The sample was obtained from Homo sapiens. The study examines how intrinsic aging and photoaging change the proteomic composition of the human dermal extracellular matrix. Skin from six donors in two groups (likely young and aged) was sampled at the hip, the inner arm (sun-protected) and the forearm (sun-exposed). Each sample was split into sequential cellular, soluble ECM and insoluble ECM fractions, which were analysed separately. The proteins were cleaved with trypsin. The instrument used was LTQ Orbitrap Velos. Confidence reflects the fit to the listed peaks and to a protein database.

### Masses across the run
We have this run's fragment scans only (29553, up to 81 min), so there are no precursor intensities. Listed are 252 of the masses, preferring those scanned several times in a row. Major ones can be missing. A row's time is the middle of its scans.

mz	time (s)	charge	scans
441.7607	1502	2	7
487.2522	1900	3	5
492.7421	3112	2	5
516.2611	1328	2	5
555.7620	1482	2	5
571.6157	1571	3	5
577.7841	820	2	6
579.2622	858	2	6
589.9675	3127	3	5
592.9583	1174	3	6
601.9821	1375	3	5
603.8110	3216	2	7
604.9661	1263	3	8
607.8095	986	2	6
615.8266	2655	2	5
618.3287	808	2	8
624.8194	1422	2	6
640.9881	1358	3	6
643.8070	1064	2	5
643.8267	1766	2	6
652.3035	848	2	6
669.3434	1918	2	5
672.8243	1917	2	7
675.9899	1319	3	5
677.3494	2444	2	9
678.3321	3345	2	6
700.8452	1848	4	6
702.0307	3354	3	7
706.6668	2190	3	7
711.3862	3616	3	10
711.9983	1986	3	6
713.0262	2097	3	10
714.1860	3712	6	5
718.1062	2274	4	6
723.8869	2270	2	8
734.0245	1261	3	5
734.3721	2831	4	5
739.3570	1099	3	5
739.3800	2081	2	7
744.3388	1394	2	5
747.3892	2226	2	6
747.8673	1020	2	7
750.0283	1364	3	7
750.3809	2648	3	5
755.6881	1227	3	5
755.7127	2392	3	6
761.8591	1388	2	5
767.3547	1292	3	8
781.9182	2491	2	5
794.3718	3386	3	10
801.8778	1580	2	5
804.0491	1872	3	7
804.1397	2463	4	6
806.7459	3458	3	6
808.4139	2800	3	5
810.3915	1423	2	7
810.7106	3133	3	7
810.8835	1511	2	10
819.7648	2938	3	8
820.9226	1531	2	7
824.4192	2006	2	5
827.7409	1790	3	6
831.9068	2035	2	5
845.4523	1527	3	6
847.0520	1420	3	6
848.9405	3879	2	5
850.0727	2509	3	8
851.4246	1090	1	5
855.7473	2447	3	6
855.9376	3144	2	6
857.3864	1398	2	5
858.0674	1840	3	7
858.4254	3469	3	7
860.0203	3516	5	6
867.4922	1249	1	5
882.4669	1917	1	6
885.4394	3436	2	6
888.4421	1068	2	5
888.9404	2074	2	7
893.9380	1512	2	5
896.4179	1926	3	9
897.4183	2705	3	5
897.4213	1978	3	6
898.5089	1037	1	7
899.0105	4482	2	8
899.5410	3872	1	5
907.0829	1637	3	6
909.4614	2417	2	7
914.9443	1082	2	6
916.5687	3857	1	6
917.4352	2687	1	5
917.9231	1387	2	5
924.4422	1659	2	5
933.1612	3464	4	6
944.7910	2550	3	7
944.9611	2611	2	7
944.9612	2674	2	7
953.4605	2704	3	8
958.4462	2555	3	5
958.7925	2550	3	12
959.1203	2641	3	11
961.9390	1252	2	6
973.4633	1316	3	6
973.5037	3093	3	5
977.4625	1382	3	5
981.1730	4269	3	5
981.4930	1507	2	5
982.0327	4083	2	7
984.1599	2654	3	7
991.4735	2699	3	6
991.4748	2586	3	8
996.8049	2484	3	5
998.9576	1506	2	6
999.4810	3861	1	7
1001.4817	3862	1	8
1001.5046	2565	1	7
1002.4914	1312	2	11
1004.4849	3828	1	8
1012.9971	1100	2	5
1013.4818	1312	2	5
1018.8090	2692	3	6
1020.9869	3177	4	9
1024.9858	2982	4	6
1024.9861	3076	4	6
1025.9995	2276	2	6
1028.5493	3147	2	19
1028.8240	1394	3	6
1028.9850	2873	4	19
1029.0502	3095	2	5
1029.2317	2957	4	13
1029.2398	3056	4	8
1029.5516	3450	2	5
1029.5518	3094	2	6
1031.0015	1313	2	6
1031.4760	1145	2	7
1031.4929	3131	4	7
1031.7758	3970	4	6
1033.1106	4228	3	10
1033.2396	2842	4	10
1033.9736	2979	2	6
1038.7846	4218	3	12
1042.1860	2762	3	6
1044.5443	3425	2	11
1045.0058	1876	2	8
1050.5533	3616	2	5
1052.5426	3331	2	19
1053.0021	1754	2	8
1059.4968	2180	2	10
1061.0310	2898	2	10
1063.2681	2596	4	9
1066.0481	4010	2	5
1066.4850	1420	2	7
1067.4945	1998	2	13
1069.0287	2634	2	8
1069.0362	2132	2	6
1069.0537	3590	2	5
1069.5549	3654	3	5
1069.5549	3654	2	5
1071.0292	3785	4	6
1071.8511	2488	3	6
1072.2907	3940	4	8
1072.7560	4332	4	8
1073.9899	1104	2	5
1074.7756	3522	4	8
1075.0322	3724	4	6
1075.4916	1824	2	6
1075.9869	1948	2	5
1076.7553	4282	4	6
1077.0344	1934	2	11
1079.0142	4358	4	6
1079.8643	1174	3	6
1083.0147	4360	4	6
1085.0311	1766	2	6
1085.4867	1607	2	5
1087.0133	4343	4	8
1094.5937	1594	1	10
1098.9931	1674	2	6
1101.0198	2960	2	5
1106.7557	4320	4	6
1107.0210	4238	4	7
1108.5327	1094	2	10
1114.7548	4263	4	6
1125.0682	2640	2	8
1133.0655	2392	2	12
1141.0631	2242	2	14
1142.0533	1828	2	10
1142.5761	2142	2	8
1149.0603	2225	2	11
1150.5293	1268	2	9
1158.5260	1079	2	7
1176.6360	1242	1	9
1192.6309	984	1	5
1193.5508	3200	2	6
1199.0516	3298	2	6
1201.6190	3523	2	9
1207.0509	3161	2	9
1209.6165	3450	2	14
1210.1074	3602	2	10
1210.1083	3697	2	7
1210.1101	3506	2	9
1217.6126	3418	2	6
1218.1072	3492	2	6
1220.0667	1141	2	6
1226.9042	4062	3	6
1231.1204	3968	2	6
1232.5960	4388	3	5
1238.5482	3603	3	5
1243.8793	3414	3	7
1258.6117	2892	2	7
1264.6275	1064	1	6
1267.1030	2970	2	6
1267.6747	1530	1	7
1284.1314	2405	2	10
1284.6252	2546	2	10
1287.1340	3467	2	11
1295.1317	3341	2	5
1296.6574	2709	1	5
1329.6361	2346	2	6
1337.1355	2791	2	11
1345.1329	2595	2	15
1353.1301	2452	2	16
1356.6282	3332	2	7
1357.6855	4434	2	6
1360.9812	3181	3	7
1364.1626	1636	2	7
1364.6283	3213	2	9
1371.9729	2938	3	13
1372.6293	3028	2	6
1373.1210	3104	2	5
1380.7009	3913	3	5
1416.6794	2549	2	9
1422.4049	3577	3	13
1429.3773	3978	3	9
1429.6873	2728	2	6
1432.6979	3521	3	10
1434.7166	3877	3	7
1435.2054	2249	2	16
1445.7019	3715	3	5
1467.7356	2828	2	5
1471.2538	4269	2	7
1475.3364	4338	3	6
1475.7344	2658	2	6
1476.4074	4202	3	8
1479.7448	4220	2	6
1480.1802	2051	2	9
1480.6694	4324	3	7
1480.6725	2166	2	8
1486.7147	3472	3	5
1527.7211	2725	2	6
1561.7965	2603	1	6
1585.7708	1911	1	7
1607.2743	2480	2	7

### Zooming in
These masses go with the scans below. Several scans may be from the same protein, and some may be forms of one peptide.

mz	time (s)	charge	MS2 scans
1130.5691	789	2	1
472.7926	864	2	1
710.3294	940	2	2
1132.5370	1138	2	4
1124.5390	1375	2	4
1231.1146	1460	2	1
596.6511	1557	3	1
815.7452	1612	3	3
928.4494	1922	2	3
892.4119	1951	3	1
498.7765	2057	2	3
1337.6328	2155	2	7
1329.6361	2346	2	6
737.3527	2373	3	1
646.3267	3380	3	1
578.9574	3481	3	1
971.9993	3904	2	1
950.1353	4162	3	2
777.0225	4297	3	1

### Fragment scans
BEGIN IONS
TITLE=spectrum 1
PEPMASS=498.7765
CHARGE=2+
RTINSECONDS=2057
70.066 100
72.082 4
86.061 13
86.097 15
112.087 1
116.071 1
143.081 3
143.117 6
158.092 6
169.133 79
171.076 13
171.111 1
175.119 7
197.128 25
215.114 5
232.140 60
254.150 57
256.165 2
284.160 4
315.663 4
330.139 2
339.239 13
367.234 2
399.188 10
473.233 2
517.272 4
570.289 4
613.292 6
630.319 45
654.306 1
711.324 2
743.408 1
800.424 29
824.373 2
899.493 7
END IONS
Peak assignments: no ion series assigned
Possible identities: none found

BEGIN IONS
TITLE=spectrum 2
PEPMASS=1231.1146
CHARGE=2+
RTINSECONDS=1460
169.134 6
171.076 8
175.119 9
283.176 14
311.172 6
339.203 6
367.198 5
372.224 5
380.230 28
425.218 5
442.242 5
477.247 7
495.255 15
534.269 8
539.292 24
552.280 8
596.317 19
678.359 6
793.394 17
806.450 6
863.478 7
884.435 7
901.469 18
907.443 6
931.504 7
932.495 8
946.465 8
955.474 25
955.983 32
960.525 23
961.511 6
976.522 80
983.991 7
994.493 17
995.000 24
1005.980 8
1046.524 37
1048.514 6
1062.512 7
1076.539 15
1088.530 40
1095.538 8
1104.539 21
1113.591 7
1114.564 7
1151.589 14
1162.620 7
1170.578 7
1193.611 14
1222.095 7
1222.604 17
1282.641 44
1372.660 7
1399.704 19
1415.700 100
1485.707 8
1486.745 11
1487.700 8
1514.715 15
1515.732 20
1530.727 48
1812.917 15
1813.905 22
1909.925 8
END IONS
Peak assignments: 175.12 (y1 +R), 442.24 (y4 +P(ox)GP), 539.29 (y5 +P), 596.32 (y6 +G), 806.45 (y8 +PI), 863.48 (y9 +G), 976.52 (y10 +P(ox)), 1113.59 (y11 +H), 1170.58 (y12 +G), 1415.70 (y15 +GTS), 1530.73 (y16 +D), 1812.92 (y19 +PGK), 1909.93 (y20 +P), 955.47 (y20^2), 983.99 (y21^2 +G), 1104.54 (y24^2 +GPS), 311.17 (b4), 495.26 (b6 +PS), 552.28 (b7 +G), 931.50 (b11), 1046.52 (b12 +D), 1485.71 (b17), 1095.54 (b25^2), 425.22 (y4-NH3), 946.47 (y20-H2O^2), 1193.61 (y26-H2O^2), 477.25 (b6-H2O), 534.27 (b7-H2O), 283.18 (a4), 1222.10 (precursor-H2O^2), 1222.60 (precursor-NH3^2), 171.08 (int(P(ox)G)), 380.23 (int(PPGK)), 955.98 (y20^2 13C)
Possible identities:
1. GPVGPSGPPGKDGTSGHP(ox)GPIGPP(ox)GPR (70%)
Protein: Collagen alpha-1(III) chain (COL3A1, P02461), if the peptide is right

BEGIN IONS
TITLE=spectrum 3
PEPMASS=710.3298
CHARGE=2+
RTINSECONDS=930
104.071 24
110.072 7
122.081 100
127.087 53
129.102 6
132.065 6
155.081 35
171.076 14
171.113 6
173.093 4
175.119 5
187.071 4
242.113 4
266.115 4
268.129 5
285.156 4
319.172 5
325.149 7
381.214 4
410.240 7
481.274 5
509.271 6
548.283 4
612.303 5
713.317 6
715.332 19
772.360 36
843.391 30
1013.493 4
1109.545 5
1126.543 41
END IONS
Peak assignments: 715.33 (y7), 772.36 (y8 +G), 843.39 (y9 +A), 1013.49 (y11 +LG), 129.10 (y1-H2O), 110.07 (immonium H)
Possible identities:
1. SSMTLGAGGSSP(ox)SHK (25%)
Protein: Keratin, type II cuticular Hb2 (KRT82, Q9NSB4) (or a close relative), if the peptide is right

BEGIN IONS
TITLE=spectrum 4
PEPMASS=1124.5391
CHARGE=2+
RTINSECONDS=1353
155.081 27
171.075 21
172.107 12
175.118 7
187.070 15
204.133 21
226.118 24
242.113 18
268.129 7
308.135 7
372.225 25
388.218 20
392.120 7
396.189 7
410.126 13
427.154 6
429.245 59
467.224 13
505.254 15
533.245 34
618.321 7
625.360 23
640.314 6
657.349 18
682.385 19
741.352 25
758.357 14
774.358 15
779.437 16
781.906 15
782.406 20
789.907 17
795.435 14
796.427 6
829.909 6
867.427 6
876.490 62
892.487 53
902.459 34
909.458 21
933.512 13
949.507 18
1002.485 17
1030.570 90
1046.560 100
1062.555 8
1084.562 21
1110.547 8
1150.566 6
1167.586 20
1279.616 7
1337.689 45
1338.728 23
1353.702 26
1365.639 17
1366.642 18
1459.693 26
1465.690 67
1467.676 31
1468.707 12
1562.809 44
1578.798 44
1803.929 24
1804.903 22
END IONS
Peak assignments: 204.13 (y2 +GK), 372.23 (y4 +PA), 429.25 (y5 +G), 625.36 (y7 +PV), 682.39 (y8 +G), 779.44 (y9 +P), 876.49 (y10 +P), 933.51 (y11 +G), 1046.56 (y12 +P(ox)), 1337.69 (y15 +PGH), 1562.81 (y18 +PGA), 781.91 (y18^2), 1803.93 (y21 +P(ox)GA), 902.46 (y21^2), 187.07 (b2 +GE), 427.15 (b5-H2O), 226.12 (int(GAP)), 242.11 (int(P(ox)GA)), 268.13 (int(P(ox)GP)), 308.14 (int(GHP(ox))), 396.19 (int(P(ox)GAPG)), 467.22 (int(P(ox)GAPGA)), 782.41 (y18^2 13C)
Possible identities:
1. GENGSP(ox)GAPGAPGHP(ox)GPPGPVGPAGK (15%)
2. GENGSP(ox)GAPGAPGHPGPP(ox)GPVGPAGK (15%)
3. GENGSPGAP(ox)GAPGHP(ox)GPPGPVGPAGK (10%)
4. GENGSPGAP(ox)GAPGHPGPP(ox)GPVGPAGK (10%)
The peaks do not settle the modification site.
Protein: Collagen alpha-1(III) chain (COL3A1, P02461), if the peptide is right

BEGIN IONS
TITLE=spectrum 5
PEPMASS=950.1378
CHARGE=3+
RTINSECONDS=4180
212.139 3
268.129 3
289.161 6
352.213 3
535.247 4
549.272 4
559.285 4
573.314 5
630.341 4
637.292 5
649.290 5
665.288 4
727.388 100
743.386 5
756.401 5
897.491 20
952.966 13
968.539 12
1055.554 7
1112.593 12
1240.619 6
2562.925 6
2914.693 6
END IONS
Peak assignments: 573.31 (y5), 630.34 (y6 +G), 727.39 (y7 +P), 897.49 (y9 +GI), 968.54 (y10 +A), 1055.55 (y11 +S), 1112.59 (y12 +G), 1240.62 (y13 +Q), 952.97 (y20^2), 756.40 (b8-H2O), 268.13 (int(P(ox)GP)), 535.25 (int(P(ox)GPP(ox)GP))
Possible identities:
1. GFTGLQGLP(ox)GPP(ox)GPNGEQGSAGIPGPFGPR (35%)
Protein: Collagen alpha-2(V) chain (COL5A2, P05997), if the peptide is right

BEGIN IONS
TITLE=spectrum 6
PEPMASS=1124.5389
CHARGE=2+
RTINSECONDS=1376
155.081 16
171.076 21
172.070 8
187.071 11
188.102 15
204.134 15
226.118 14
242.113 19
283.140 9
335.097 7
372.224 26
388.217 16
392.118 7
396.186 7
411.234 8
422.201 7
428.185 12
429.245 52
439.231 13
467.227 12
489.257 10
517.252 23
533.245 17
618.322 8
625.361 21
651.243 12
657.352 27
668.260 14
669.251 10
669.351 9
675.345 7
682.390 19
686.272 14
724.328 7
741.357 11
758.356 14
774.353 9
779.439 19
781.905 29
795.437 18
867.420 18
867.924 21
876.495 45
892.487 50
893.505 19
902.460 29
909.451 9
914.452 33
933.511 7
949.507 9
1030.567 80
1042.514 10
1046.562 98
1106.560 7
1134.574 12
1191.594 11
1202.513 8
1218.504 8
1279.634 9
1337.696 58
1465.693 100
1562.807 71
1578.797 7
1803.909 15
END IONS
Peak assignments: 204.13 (y2 +GK), 372.22 (y4 +PA), 429.25 (y5 +G), 625.36 (y7 +PV), 682.39 (y8 +G), 795.44 (y9 +P(ox)), 892.49 (y10 +P), 949.51 (y11 +G), 1046.56 (y12 +P), 1337.70 (y15 +PGH), 669.35 (y15^2), 1562.81 (y18 +PGA), 781.91 (y18^2), 1803.91 (y21 +P(ox)GA), 902.46 (y21^2), 187.07 (b2 +GE), 686.27 (b8), 1202.51 (b14), 668.26 (b8-H2O), 669.25 (b8-NH3), 155.08 (int(PG)), 171.08 (int(P(ox)G)), 172.07 (int(NG)), 226.12 (int(GAP)), 242.11 (int(P(ox)GA)), 283.14 (int(GAPG)), 396.19 (int(P(ox)GAPG)), 422.20 (int(PGPP(ox)G)), 467.23 (int(P(ox)GAPGA)), 517.25 (int(PGAPGH))
Possible identities:
1. GENGSP(ox)GAPGAPGHPGPP(ox)GPVGPAGK (30%)
2. GENGSP(ox)GAPGAPGHP(ox)GPPGPVGPAGK (25%)
3. GENGSP(ox)GAPGAP(ox)GHPGPPGPVGPAGK (15%)
The peaks do not settle the modification site.
Protein: Collagen alpha-1(III) chain (COL3A1, P02461), if the peptide is right

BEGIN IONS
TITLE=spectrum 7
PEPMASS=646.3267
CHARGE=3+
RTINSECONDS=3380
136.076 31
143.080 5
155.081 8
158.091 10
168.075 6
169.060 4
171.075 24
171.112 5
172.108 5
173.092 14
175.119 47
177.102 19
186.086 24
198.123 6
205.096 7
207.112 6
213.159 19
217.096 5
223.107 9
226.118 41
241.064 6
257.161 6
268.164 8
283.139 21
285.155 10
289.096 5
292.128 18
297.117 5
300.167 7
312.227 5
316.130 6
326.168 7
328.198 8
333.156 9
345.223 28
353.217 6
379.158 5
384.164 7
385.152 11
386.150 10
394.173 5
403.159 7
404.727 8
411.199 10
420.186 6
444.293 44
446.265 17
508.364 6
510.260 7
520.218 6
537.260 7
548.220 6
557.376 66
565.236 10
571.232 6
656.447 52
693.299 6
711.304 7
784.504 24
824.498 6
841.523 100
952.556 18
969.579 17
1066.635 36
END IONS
Peak assignments: 175.12 (y1 +R), 345.22 (y3 +AV), 444.29 (y4 +V), 557.38 (y5 +I), 656.45 (y6 +V), 784.50 (y7 +Q), 841.52 (y8 +G), 969.58 (y9 +Q), 1066.64 (y10 +P), 186.09 (b2 +QG), 333.16 (b3 +F), 420.19 (b4 +S), 711.30 (b6 +YQ), 257.16 (y2-NH3), 328.20 (y3-NH3), 824.50 (y8-NH3), 952.56 (y9-NH3), 168.08 (b2-H2O), 169.06 (b2-NH3), 316.13 (b3-NH3), 403.16 (b4-NH3), 565.24 (b5-H2O), 693.30 (b6-H2O), 158.09 (a2), 171.11 (int(VA)), 177.10 (int(GF-CO)), 198.12 (int(PQ-CO)), 205.10 (int(GF)), 213.16 (int(VI)), 226.12 (int(PQ)), 283.14 (int(PQG)), 285.16 (int(GQV)), 289.10 (int(QC(cam))), 292.13 (int(YQ)), 312.23 (int(VIV)), 379.16 (int(SYQ)), 386.15 (int(QC(cam)P)), 411.20 (int(PQGQ)), 136.08 (immonium Y)
Possible identities:
1. QGFSYQC(cam)PQGQVIVAVR (99%)
Protein: Dermatopontin (DPT, Q07507)

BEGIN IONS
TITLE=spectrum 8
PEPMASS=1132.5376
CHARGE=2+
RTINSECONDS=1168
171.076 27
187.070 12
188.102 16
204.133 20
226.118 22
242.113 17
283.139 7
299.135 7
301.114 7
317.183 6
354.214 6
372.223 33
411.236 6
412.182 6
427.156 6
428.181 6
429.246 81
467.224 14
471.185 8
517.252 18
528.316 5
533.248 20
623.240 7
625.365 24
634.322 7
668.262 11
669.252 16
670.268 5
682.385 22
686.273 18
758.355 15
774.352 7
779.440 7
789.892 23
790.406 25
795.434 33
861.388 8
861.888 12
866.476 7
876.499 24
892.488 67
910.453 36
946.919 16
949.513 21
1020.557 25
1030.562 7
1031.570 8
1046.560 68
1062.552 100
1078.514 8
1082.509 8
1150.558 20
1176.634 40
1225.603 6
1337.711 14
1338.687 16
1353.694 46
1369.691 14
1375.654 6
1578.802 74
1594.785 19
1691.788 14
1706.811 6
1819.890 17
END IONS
Peak assignments: 204.13 (y2 +GK), 372.22 (y4 +PA), 429.25 (y5 +G), 528.32 (y6 +V), 625.37 (y7 +P), 682.39 (y8 +G), 795.43 (y9 +P(ox)), 892.49 (y10 +P), 949.51 (y11 +G), 1046.56 (y12 +P), 1353.69 (y15 +P(ox)GH), 1578.80 (y18 +PGA), 789.89 (y18^2), 1819.89 (y21 +P(ox)GA), 910.45 (y21^2), 187.07 (b2 +GE), 301.11 (b3 +N), 686.27 (b8), 946.92 (b22^2), 354.21 (y4-H2O), 427.16 (b5-H2O), 668.26 (b8-H2O), 669.25 (b8-NH3), 171.08 (int(P(ox)G)), 226.12 (int(GAP)), 242.11 (int(P(ox)GA)), 283.14 (int(GAPG)), 299.14 (int(GAP(ox)G)), 467.22 (int(P(ox)GAPGA)), 533.25 (int(PGAP(ox)GH))
Possible identities:
1. GENGSP(ox)GAPGAP(ox)GHPGPP(ox)GPVGPAGK (35%)
2. GENGSP(ox)GAPGAPGHP(ox)GPP(ox)GPVGPAGK (30%)
The peaks do not settle the modification site.
Protein: Collagen alpha-1(III) chain (COL3A1, P02461), if the peptide is right

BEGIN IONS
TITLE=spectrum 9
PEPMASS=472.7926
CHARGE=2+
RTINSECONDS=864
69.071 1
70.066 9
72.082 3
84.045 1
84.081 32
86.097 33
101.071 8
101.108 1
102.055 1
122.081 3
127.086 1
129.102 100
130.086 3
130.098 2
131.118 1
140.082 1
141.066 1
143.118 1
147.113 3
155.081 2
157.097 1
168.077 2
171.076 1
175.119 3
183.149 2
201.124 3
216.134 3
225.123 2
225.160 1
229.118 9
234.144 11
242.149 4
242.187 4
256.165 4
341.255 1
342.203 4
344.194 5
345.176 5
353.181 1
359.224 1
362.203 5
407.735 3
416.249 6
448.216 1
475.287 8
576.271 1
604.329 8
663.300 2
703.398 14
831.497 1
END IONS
Peak assignments: 147.11 (y1 +K), 234.14 (y2 +S), 362.20 (y3 +Q), 475.29 (y4 +L), 604.33 (y5 +E), 703.40 (y6 +V), 831.50 (y7 +K), 416.25 (y7^2), 242.19 (b2 +IK), 341.26 (b3 +V), 129.10 (y1-H2O), 130.09 (y1-NH3), 216.13 (y2-H2O), 344.19 (y3-H2O), 345.18 (y3-NH3), 407.74 (y7-NH3^2), 225.16 (b2-NH3), 342.20 (int(VEL)), 72.08 (immonium V), 84.05 (immonium E-H2O), 84.08 (immonium K-NH3), 86.10 (immonium L/I), 101.07 (immonium Q), 101.11 (immonium K), 102.06 (immonium E)
Possible identities:
1. IKVELQSK (99%)
Protein: Keratin, type II cytoskeletal 2 epidermal (KRT2, P35908) (or a close relative)

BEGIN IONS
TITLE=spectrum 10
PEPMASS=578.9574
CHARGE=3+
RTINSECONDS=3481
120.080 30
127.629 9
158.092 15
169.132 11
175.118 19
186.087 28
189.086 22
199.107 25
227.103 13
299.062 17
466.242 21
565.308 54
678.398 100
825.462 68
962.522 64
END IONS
Peak assignments: 175.12 (y1 +R), 466.24 (y3 +QY), 565.31 (y4 +V), 678.40 (y5 +L), 825.46 (y6 +F), 962.52 (y7 +H), 158.09 (y1-NH3), 169.13 (a2), 186.09 (int(GQ)), 199.11 (int(PE-CO)), 227.10 (int(PE)), 120.08 (immonium F)
Possible identities:
1. VPEGQFDHFLVQYR (90%)
Protein: Tenascin-X (TNXB, P22105)

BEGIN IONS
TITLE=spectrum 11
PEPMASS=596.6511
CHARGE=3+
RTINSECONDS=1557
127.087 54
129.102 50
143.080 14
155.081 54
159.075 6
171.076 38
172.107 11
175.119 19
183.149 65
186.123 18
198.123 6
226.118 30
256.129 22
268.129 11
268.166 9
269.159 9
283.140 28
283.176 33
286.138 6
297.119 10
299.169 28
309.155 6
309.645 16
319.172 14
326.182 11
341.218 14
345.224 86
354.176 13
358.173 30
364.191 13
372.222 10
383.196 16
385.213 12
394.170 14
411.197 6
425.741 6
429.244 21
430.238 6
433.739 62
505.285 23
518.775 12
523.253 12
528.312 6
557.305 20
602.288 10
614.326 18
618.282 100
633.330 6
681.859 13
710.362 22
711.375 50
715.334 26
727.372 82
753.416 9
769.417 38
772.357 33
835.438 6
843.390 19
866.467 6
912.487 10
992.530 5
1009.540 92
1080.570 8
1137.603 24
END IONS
Peak assignments: 175.12 (y1 +R), 345.22 (y3 +GL), 557.31 (y5 +PD), 614.33 (y6 +G), 727.37 (y7 +P(ox)), 364.19 (y7^2), 912.49 (y9 +GK), 1009.54 (y10 +P), 1080.57 (y11 +A), 1137.60 (y12 +G), 633.33 (y13^2 +Q), 681.86 (y14^2 +P), 710.36 (y15^2 +G), 159.08 (b2 +TG), 256.13 (b3 +P), 992.53 (y10-NH3), 835.44 (y18-NH3^2), 226.12 (int(GAP)), 268.13 (int(P(ox)GP)), 268.17 (int(GPI)), 283.14 (int(GPQ)), 283.18 (int(PGK)), 286.14 (int(DGL)), 299.17 (int(GKP(ox))), 354.18 (int(PQGA))
Possible identities:
1. TGPIGPQGAPGKP(ox)GPDGLR (90%)
Protein: Collagen alpha-1(V) chain (COL5A1, P20908)

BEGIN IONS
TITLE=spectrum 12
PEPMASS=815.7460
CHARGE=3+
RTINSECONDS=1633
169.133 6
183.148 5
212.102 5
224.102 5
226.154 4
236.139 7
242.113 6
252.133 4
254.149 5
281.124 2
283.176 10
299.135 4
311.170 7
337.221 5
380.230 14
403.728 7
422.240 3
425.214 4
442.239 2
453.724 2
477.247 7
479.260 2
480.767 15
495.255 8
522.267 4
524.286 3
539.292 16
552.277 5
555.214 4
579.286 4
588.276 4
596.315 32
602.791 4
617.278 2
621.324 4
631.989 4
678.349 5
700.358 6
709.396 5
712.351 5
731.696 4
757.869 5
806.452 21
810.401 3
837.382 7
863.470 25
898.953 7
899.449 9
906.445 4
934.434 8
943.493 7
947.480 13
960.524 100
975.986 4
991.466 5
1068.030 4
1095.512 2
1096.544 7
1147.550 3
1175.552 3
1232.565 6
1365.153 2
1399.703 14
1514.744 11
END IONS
Peak assignments: 442.24 (y4), 539.29 (y5 +P), 596.32 (y6 +G), 709.40 (y7 +I), 806.45 (y8 +P), 403.73 (y8^2), 863.47 (y9 +G), 960.52 (y10 +P), 480.77 (y10^2), 621.32 (y13^2 +SGH), 1399.70 (y15 +GT), 700.36 (y15^2), 1514.74 (y16 +D), 757.87 (y16^2), 898.95 (y19^2 +PGK), 947.48 (y20^2 +P), 975.99 (y21^2 +G), 1068.03 (y23^2 +PS), 1096.54 (y24^2 +G), 254.15 (b3 +GPV), 311.17 (b4 +G), 495.26 (b6 +PS), 552.28 (b7 +G), 425.21 (y4-NH3), 522.27 (y5-NH3), 579.29 (y6-NH3), 943.49 (y10-NH3), 236.14 (b3-H2O), 477.25 (b6-H2O), 226.15 (a3), 283.18 (a4), 224.10 (int(GPS-H2O)), 242.11 (int(GPS)), 252.13 (int(GPP)), 299.14 (int(GPSG)), 380.23 (int(PPGK)), 422.24 (int(PGPIG)), 899.45 (y19^2 13C)
Possible identities:
1. GPVGPSGPPGKDGTSGHPGPIGPP(ox)GPR (65%)
Protein: Collagen alpha-1(III) chain (COL3A1, P02461), if the peptide is right

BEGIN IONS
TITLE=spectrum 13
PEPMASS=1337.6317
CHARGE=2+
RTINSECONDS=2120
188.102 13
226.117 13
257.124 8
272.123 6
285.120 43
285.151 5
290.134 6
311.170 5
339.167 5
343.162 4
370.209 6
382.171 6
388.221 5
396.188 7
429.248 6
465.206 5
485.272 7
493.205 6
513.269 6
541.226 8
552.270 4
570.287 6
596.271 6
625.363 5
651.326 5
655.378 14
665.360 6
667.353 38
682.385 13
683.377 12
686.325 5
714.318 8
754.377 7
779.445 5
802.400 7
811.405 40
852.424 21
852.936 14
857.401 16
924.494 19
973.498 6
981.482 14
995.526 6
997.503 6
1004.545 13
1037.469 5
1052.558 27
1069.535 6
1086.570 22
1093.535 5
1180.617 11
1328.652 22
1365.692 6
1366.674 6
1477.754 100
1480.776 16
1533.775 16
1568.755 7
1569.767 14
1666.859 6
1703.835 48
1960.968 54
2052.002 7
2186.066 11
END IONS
Peak assignments: 667.35 (y7), 754.38 (y8 +S), 811.41 (y9 +G), 924.49 (y10 +I), 995.53 (y11 +A), 1052.56 (y12 +G), 1180.62 (y13 +Q), 1365.69 (y15 +GQ), 1533.78 (y17 +PA), 1703.84 (y19 +P(ox)G), 852.42 (y19^2), 1960.97 (y22 +P(ox)GS), 2186.07 (y25 +PGA), 1093.54 (y25^2), 714.32 (b8), 686.33 (a8), 1328.65 (precursor-H2O^2), 226.12 (int(PGA)), 257.12 (int(AGQ)), 285.12 (int(P(ox)GN)), 339.17 (int(PGAP(ox))), 370.21 (int(QGAI)), 382.17 (int(P(ox)GNP)), 396.19 (int(PGAP(ox)G))
Possible identities:
1. GFP(ox)GNPGAP(ox)GSP(ox)GPAGQQGAIGSP(ox)GPAGPR (25%)
2. GFP(ox)GNPGAP(ox)GSP(ox)GPAGQQGAIGSPGP(ox)AGPR (5%)
3. GFP(ox)GNPGAP(ox)GSP(ox)GPAGQQGAIGSPGPAGP(ox)R (5%)
The peaks do not settle the modification site.
Protein: Collagen alpha-1(III) chain (COL3A1, P02461), if the peptide is right

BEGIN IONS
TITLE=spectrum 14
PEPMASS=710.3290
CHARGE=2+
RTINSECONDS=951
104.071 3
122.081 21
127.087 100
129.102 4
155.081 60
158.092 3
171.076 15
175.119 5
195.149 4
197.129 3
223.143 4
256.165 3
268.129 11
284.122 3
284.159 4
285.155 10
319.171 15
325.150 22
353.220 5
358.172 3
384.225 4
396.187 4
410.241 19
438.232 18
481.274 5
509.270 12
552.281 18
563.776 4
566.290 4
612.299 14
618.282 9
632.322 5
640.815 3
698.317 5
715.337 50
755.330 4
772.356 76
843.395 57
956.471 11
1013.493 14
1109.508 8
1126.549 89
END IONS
Peak assignments: no ion series assigned
Possible identities: unassigned

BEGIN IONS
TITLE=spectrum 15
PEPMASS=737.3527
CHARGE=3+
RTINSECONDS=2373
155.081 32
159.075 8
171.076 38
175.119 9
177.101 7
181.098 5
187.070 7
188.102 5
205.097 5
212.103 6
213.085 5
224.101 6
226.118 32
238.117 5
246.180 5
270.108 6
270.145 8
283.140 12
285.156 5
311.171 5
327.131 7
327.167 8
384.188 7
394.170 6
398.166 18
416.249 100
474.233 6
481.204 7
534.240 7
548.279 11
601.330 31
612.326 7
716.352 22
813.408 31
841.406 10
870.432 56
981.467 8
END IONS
Peak assignments: 246.18 (y2 +VK), 416.25 (y4 +P(ox)G), 601.33 (y6 +GQ), 716.35 (y7 +D), 813.41 (y8 +P), 870.43 (y9 +G), 548.28 (y11^2 +PQ), 187.07 (b2 +GE), 981.47 (y10-NH3), 159.08 (a2), 155.08 (int(GP)), 171.08 (int(P(ox)G)), 177.10 (int(GF-CO)), 205.10 (int(GF)), 213.09 (int(PD)), 226.12 (int(PQ)), 270.11 (int(GPD)), 270.15 (int(P(ox)GV)), 283.14 (int(GPQ)), 285.16 (int(GAVG)), 327.13 (int(GPDG)), 327.17 (int(PTGA)), 398.17 (int(ENGP))
Possible identities:
1. GENGPTGAVGFAGPQGPDGQP(ox)GVK (40%)
Protein: Collagen alpha-2(V) chain (COL5A2, P05997), if the peptide is right

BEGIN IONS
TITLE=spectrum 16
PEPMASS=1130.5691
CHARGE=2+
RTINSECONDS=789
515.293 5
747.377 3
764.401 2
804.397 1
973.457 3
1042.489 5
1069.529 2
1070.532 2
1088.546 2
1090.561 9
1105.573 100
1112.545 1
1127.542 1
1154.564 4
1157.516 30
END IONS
Peak assignments: no ion series assigned
Possible identities: no confident match

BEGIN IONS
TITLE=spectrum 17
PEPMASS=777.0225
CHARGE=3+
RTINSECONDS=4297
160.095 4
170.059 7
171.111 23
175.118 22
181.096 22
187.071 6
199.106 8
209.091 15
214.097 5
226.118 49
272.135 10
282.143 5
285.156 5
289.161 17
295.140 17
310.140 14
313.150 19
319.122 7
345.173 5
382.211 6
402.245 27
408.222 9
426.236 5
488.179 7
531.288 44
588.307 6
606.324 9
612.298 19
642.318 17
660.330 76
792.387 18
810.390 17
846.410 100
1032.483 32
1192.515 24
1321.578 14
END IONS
Peak assignments: 175.12 (y1 +R), 289.16 (y2 +N), 402.25 (y3 +I), 531.29 (y4 +E), 660.33 (y5 +E), 846.41 (y6 +W), 1032.48 (y7 +W), 1192.52 (y8 +C(cam)), 1321.58 (y9 +E), 199.11 (b2 +PT), 810.39 (b8), 272.14 (y2-NH3), 642.32 (y5-H2O), 181.10 (b2-H2O), 606.32 (b6-H2O), 792.39 (b8-H2O), 171.11 (a2), 187.07 (int(GE)), 226.12 (int(PQ)), 295.14 (int(PQS-H2O)), 313.15 (int(PQS)), 426.24 (int(PQSL)), 488.18 (int(PTEC(cam))), 612.30 (int(PQSLGE))
Possible identities:
1. PTPQSLGEPTEC(cam)WWEEINR (99%)
Protein: Dermatopontin (DPT, Q07507)

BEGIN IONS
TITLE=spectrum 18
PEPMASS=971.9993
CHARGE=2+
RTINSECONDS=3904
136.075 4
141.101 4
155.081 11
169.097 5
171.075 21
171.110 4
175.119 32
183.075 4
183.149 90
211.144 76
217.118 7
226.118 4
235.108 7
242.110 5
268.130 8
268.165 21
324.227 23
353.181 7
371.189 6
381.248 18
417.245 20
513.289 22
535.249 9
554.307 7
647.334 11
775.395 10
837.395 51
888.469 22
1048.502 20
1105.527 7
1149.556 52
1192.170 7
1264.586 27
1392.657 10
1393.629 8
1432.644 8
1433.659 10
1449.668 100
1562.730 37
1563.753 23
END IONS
Peak assignments: 175.12 (y1 +R), 417.25 (y3 +LE), 647.33 (y5 +TE), 775.40 (y6 +Q), 888.47 (y7 +L), 1048.50 (y8 +C(cam)), 1149.56 (y9 +T), 1264.59 (y10 +D), 1392.66 (y11 +Q), 1449.67 (y12 +G), 1562.73 (y13 +L), 171.11 (b2 +VA), 268.17 (b3 +P), 381.25 (b4 +L), 1432.64 (y12-NH3), 141.10 (int(AP-CO)), 169.10 (int(AP)), 183.15 (int(PL-CO)), 211.14 (int(PL)), 324.23 (int(PLL)), 1433.66 (y12-NH3 13C)
Possible identities:
1. VAPLLGQDTC(cam)LQTELER (99%)
Protein: Hydroperoxide isomerase ALOXE3 (ALOXE3, Q9BYJ1)

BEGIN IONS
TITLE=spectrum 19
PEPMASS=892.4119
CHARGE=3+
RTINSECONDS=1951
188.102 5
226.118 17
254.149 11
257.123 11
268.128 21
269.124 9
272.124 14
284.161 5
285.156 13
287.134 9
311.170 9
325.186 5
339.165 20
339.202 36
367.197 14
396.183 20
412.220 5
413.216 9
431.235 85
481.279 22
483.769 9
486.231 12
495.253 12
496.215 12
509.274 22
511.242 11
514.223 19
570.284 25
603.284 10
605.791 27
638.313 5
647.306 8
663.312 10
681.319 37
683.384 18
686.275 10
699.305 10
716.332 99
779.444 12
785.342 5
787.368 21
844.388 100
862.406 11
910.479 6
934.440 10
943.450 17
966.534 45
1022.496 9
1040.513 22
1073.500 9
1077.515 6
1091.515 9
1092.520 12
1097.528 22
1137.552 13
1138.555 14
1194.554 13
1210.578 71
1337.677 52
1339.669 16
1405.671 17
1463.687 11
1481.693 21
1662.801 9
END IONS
Peak assignments: 431.24 (y4), 603.28 (y6 +GD), 716.33 (y7 +P(ox)), 787.37 (y8 +A), 844.39 (y9 +G), 943.45 (y10 +V), 1040.51 (y11 +P), 1097.53 (y12 +G), 1210.58 (y13 +P(ox)), 605.79 (y13^2), 1481.69 (y16 +P(ox)GT), 681.32 (b8), 699.31 (y7-NH3), 1022.50 (y11-H2O), 647.31 (y14-H2O^2), 1463.69 (y16-H2O), 663.31 (b8-H2O), 226.12 (int(GPA)), 254.15 (int(GPV)), 257.12 (int(QGA)), 268.13 (int(P(ox)GP)), 272.12 (int(P(ox)GT)), 284.16 (int(GLP(ox))), 311.17 (int(GPVG)), 325.19 (int(PVGA)), 339.17 (int(P(ox)GPA)), 339.20 (int(PAGL)), 367.20 (int(P(ox)GPV)), 495.25 (int(P(ox)GPVGA)), 509.27 (int(P(ox)GPAGL)), 514.22 (int(P(ox)GSQGA))
Possible identities:
1. GDP(ox)GPAGLP(ox)GSQGAP(ox)GTP(ox)GPVGAP(ox)GDAGQR (35%)
Protein: Collagen alpha-2(V) chain (COL5A2, P05997), if the peptide is right

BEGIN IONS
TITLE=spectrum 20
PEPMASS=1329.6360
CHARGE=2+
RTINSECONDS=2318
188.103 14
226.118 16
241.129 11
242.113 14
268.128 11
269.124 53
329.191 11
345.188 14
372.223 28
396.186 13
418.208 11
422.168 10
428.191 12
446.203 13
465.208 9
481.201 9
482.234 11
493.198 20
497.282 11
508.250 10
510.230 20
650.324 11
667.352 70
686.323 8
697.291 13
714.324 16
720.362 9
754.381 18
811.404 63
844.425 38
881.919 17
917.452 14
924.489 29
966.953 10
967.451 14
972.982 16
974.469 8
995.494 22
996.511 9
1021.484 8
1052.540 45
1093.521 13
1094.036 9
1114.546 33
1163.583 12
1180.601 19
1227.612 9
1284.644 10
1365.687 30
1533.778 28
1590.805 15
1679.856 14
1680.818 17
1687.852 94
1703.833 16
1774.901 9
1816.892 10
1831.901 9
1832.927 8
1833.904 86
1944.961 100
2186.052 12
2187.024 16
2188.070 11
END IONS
Peak assignments: 329.19 (y3 +GPR), 497.28 (y5 +PA), 667.35 (y7 +P(ox)G), 754.38 (y8 +S), 811.40 (y9 +G), 924.49 (y10 +I), 1052.54 (y12 +GA), 1180.60 (y13 +Q), 1365.69 (y15 +GQ), 1533.78 (y17 +PA), 1590.81 (y18 +G), 1687.85 (y19 +P), 844.43 (y19^2), 1774.90 (y20 +S), 1831.90 (y21 +G), 1944.96 (y22 +P(ox)), 972.98 (y22^2), 2186.05 (y25 +P(ox)GA), 1093.52 (y25^2), 1227.61 (y28^2 +PGN), 714.32 (b8), 650.32 (y7-NH3), 1163.58 (y13-NH3), 697.29 (b8-NH3), 686.32 (a8), 226.12 (int(GPA)), 242.11 (int(P(ox)GA)), 268.13 (int(P(ox)GP)), 269.12 (int(PGN)), 396.19 (int(P(ox)GPAG)), 482.23 (int(PAGQQ)), 508.25 (int(PGPAGQ)), 510.23 (int(PGNP(ox)GA))
Possible identities:
1. GFPGNP(ox)GAP(ox)GSPGPAGQQGAIGSP(ox)GPAGPR (70%)
Protein: Collagen alpha-1(III) chain (COL3A1, P02461), if the peptide is right

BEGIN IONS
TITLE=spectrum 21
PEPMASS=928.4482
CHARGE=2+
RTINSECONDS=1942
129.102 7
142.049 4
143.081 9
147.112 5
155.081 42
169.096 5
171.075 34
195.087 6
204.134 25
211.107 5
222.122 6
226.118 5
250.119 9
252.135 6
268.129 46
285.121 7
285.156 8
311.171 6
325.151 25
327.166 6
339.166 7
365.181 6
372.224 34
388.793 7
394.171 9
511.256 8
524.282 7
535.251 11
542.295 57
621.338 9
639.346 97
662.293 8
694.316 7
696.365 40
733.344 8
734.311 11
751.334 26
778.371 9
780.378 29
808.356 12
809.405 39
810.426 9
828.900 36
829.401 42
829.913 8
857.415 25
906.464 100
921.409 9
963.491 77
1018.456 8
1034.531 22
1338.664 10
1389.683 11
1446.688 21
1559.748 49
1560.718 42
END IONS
Peak assignments: 147.11 (y1 +K), 204.13 (y2 +G), 542.30 (y6), 639.35 (y7 +P), 696.37 (y8 +G), 809.41 (y9 +P(ox)), 906.46 (y10 +P), 963.49 (y11 +G), 511.26 (b6), 524.28 (y6-H2O), 621.34 (y7-H2O), 129.10 (a2), 252.14 (int(PGP)), 268.13 (int(GPP(ox))), 325.15 (int(GPP(ox)G)), 339.17 (int(PGPS)), 365.18 (int(PGPP(ox)))
Possible identities:
1. VGPP(ox)GSNGNPGPP(ox)GPPGPSGK (20%)
2. VGPPGSNGNP(ox)GPP(ox)GPPGPSGK (10%)
The peaks do not settle the modification site.
Protein: Collagen alpha-1(II) chain (COL2A1, P02458), if the peptide is right

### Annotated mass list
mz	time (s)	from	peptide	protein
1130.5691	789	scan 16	not assigned	-
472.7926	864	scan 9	IKVELQSK	KRT2 (or a close relative)
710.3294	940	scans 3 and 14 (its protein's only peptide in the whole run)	SSMTLGAGGSSP(ox)SHK (only a guess)	KRT82 (or a close relative), if the peptide is right (rests on one peptide)
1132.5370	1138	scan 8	GENGSP(ox)GAPGAP(ox)GHPGPP(ox)GPVGPAGK (only a guess)	COL3A1, if the peptide is right
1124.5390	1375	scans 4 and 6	GENGSP(ox)GAPGAPGHPGPP(ox)GPVGPAGK (only a guess)	COL3A1, if the peptide is right
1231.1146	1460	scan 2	GPVGPSGPPGKDGTSGHP(ox)GPIGPP(ox)GPR (uncertain)	COL3A1, if the peptide is right
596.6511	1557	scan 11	TGPIGPQGAPGKP(ox)GPDGLR	COL5A1
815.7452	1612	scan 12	GPVGPSGPPGKDGTSGHPGPIGPP(ox)GPR (uncertain)	COL3A1, if the peptide is right
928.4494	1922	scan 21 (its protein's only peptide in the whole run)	VGPP(ox)GSNGNPGPP(ox)GPPGPSGK (only a guess)	COL2A1, if the peptide is right (rests on one peptide)
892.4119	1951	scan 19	GDP(ox)GPAGLP(ox)GSQGAP(ox)GTP(ox)GPVGAP(ox)GDAGQR (only a guess)	COL5A2, if the peptide is right
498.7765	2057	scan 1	not assigned	-
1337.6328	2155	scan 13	GFP(ox)GNPGAP(ox)GSP(ox)GPAGQQGAIGSP(ox)GPAGPR (only a guess)	COL3A1, if the peptide is right
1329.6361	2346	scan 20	GFPGNP(ox)GAP(ox)GSPGPAGQQGAIGSP(ox)GPAGPR (uncertain)	COL3A1, if the peptide is right
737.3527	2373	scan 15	GENGPTGAVGFAGPQGPDGQP(ox)GVK (only a guess)	COL5A2, if the peptide is right
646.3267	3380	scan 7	QGFSYQC(cam)PQGQVIVAVR	DPT
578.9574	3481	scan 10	VPEGQFDHFLVQYR	TNXB
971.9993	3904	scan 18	VAPLLGQDTC(cam)LQTELER	ALOXE3
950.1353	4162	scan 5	GFTGLQGLP(ox)GPP(ox)GPNGEQGSAGIPGPFGPR (only a guess)	COL5A2, if the peptide is right
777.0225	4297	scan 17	PTPQSLGEPTEC(cam)WWEEINR	DPT

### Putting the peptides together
- Scans 7 and 17: 2 peptides of Dermatopontin (DPT, Q07507). These scans cover residues 44-60 and 79-97 of its 201 residues.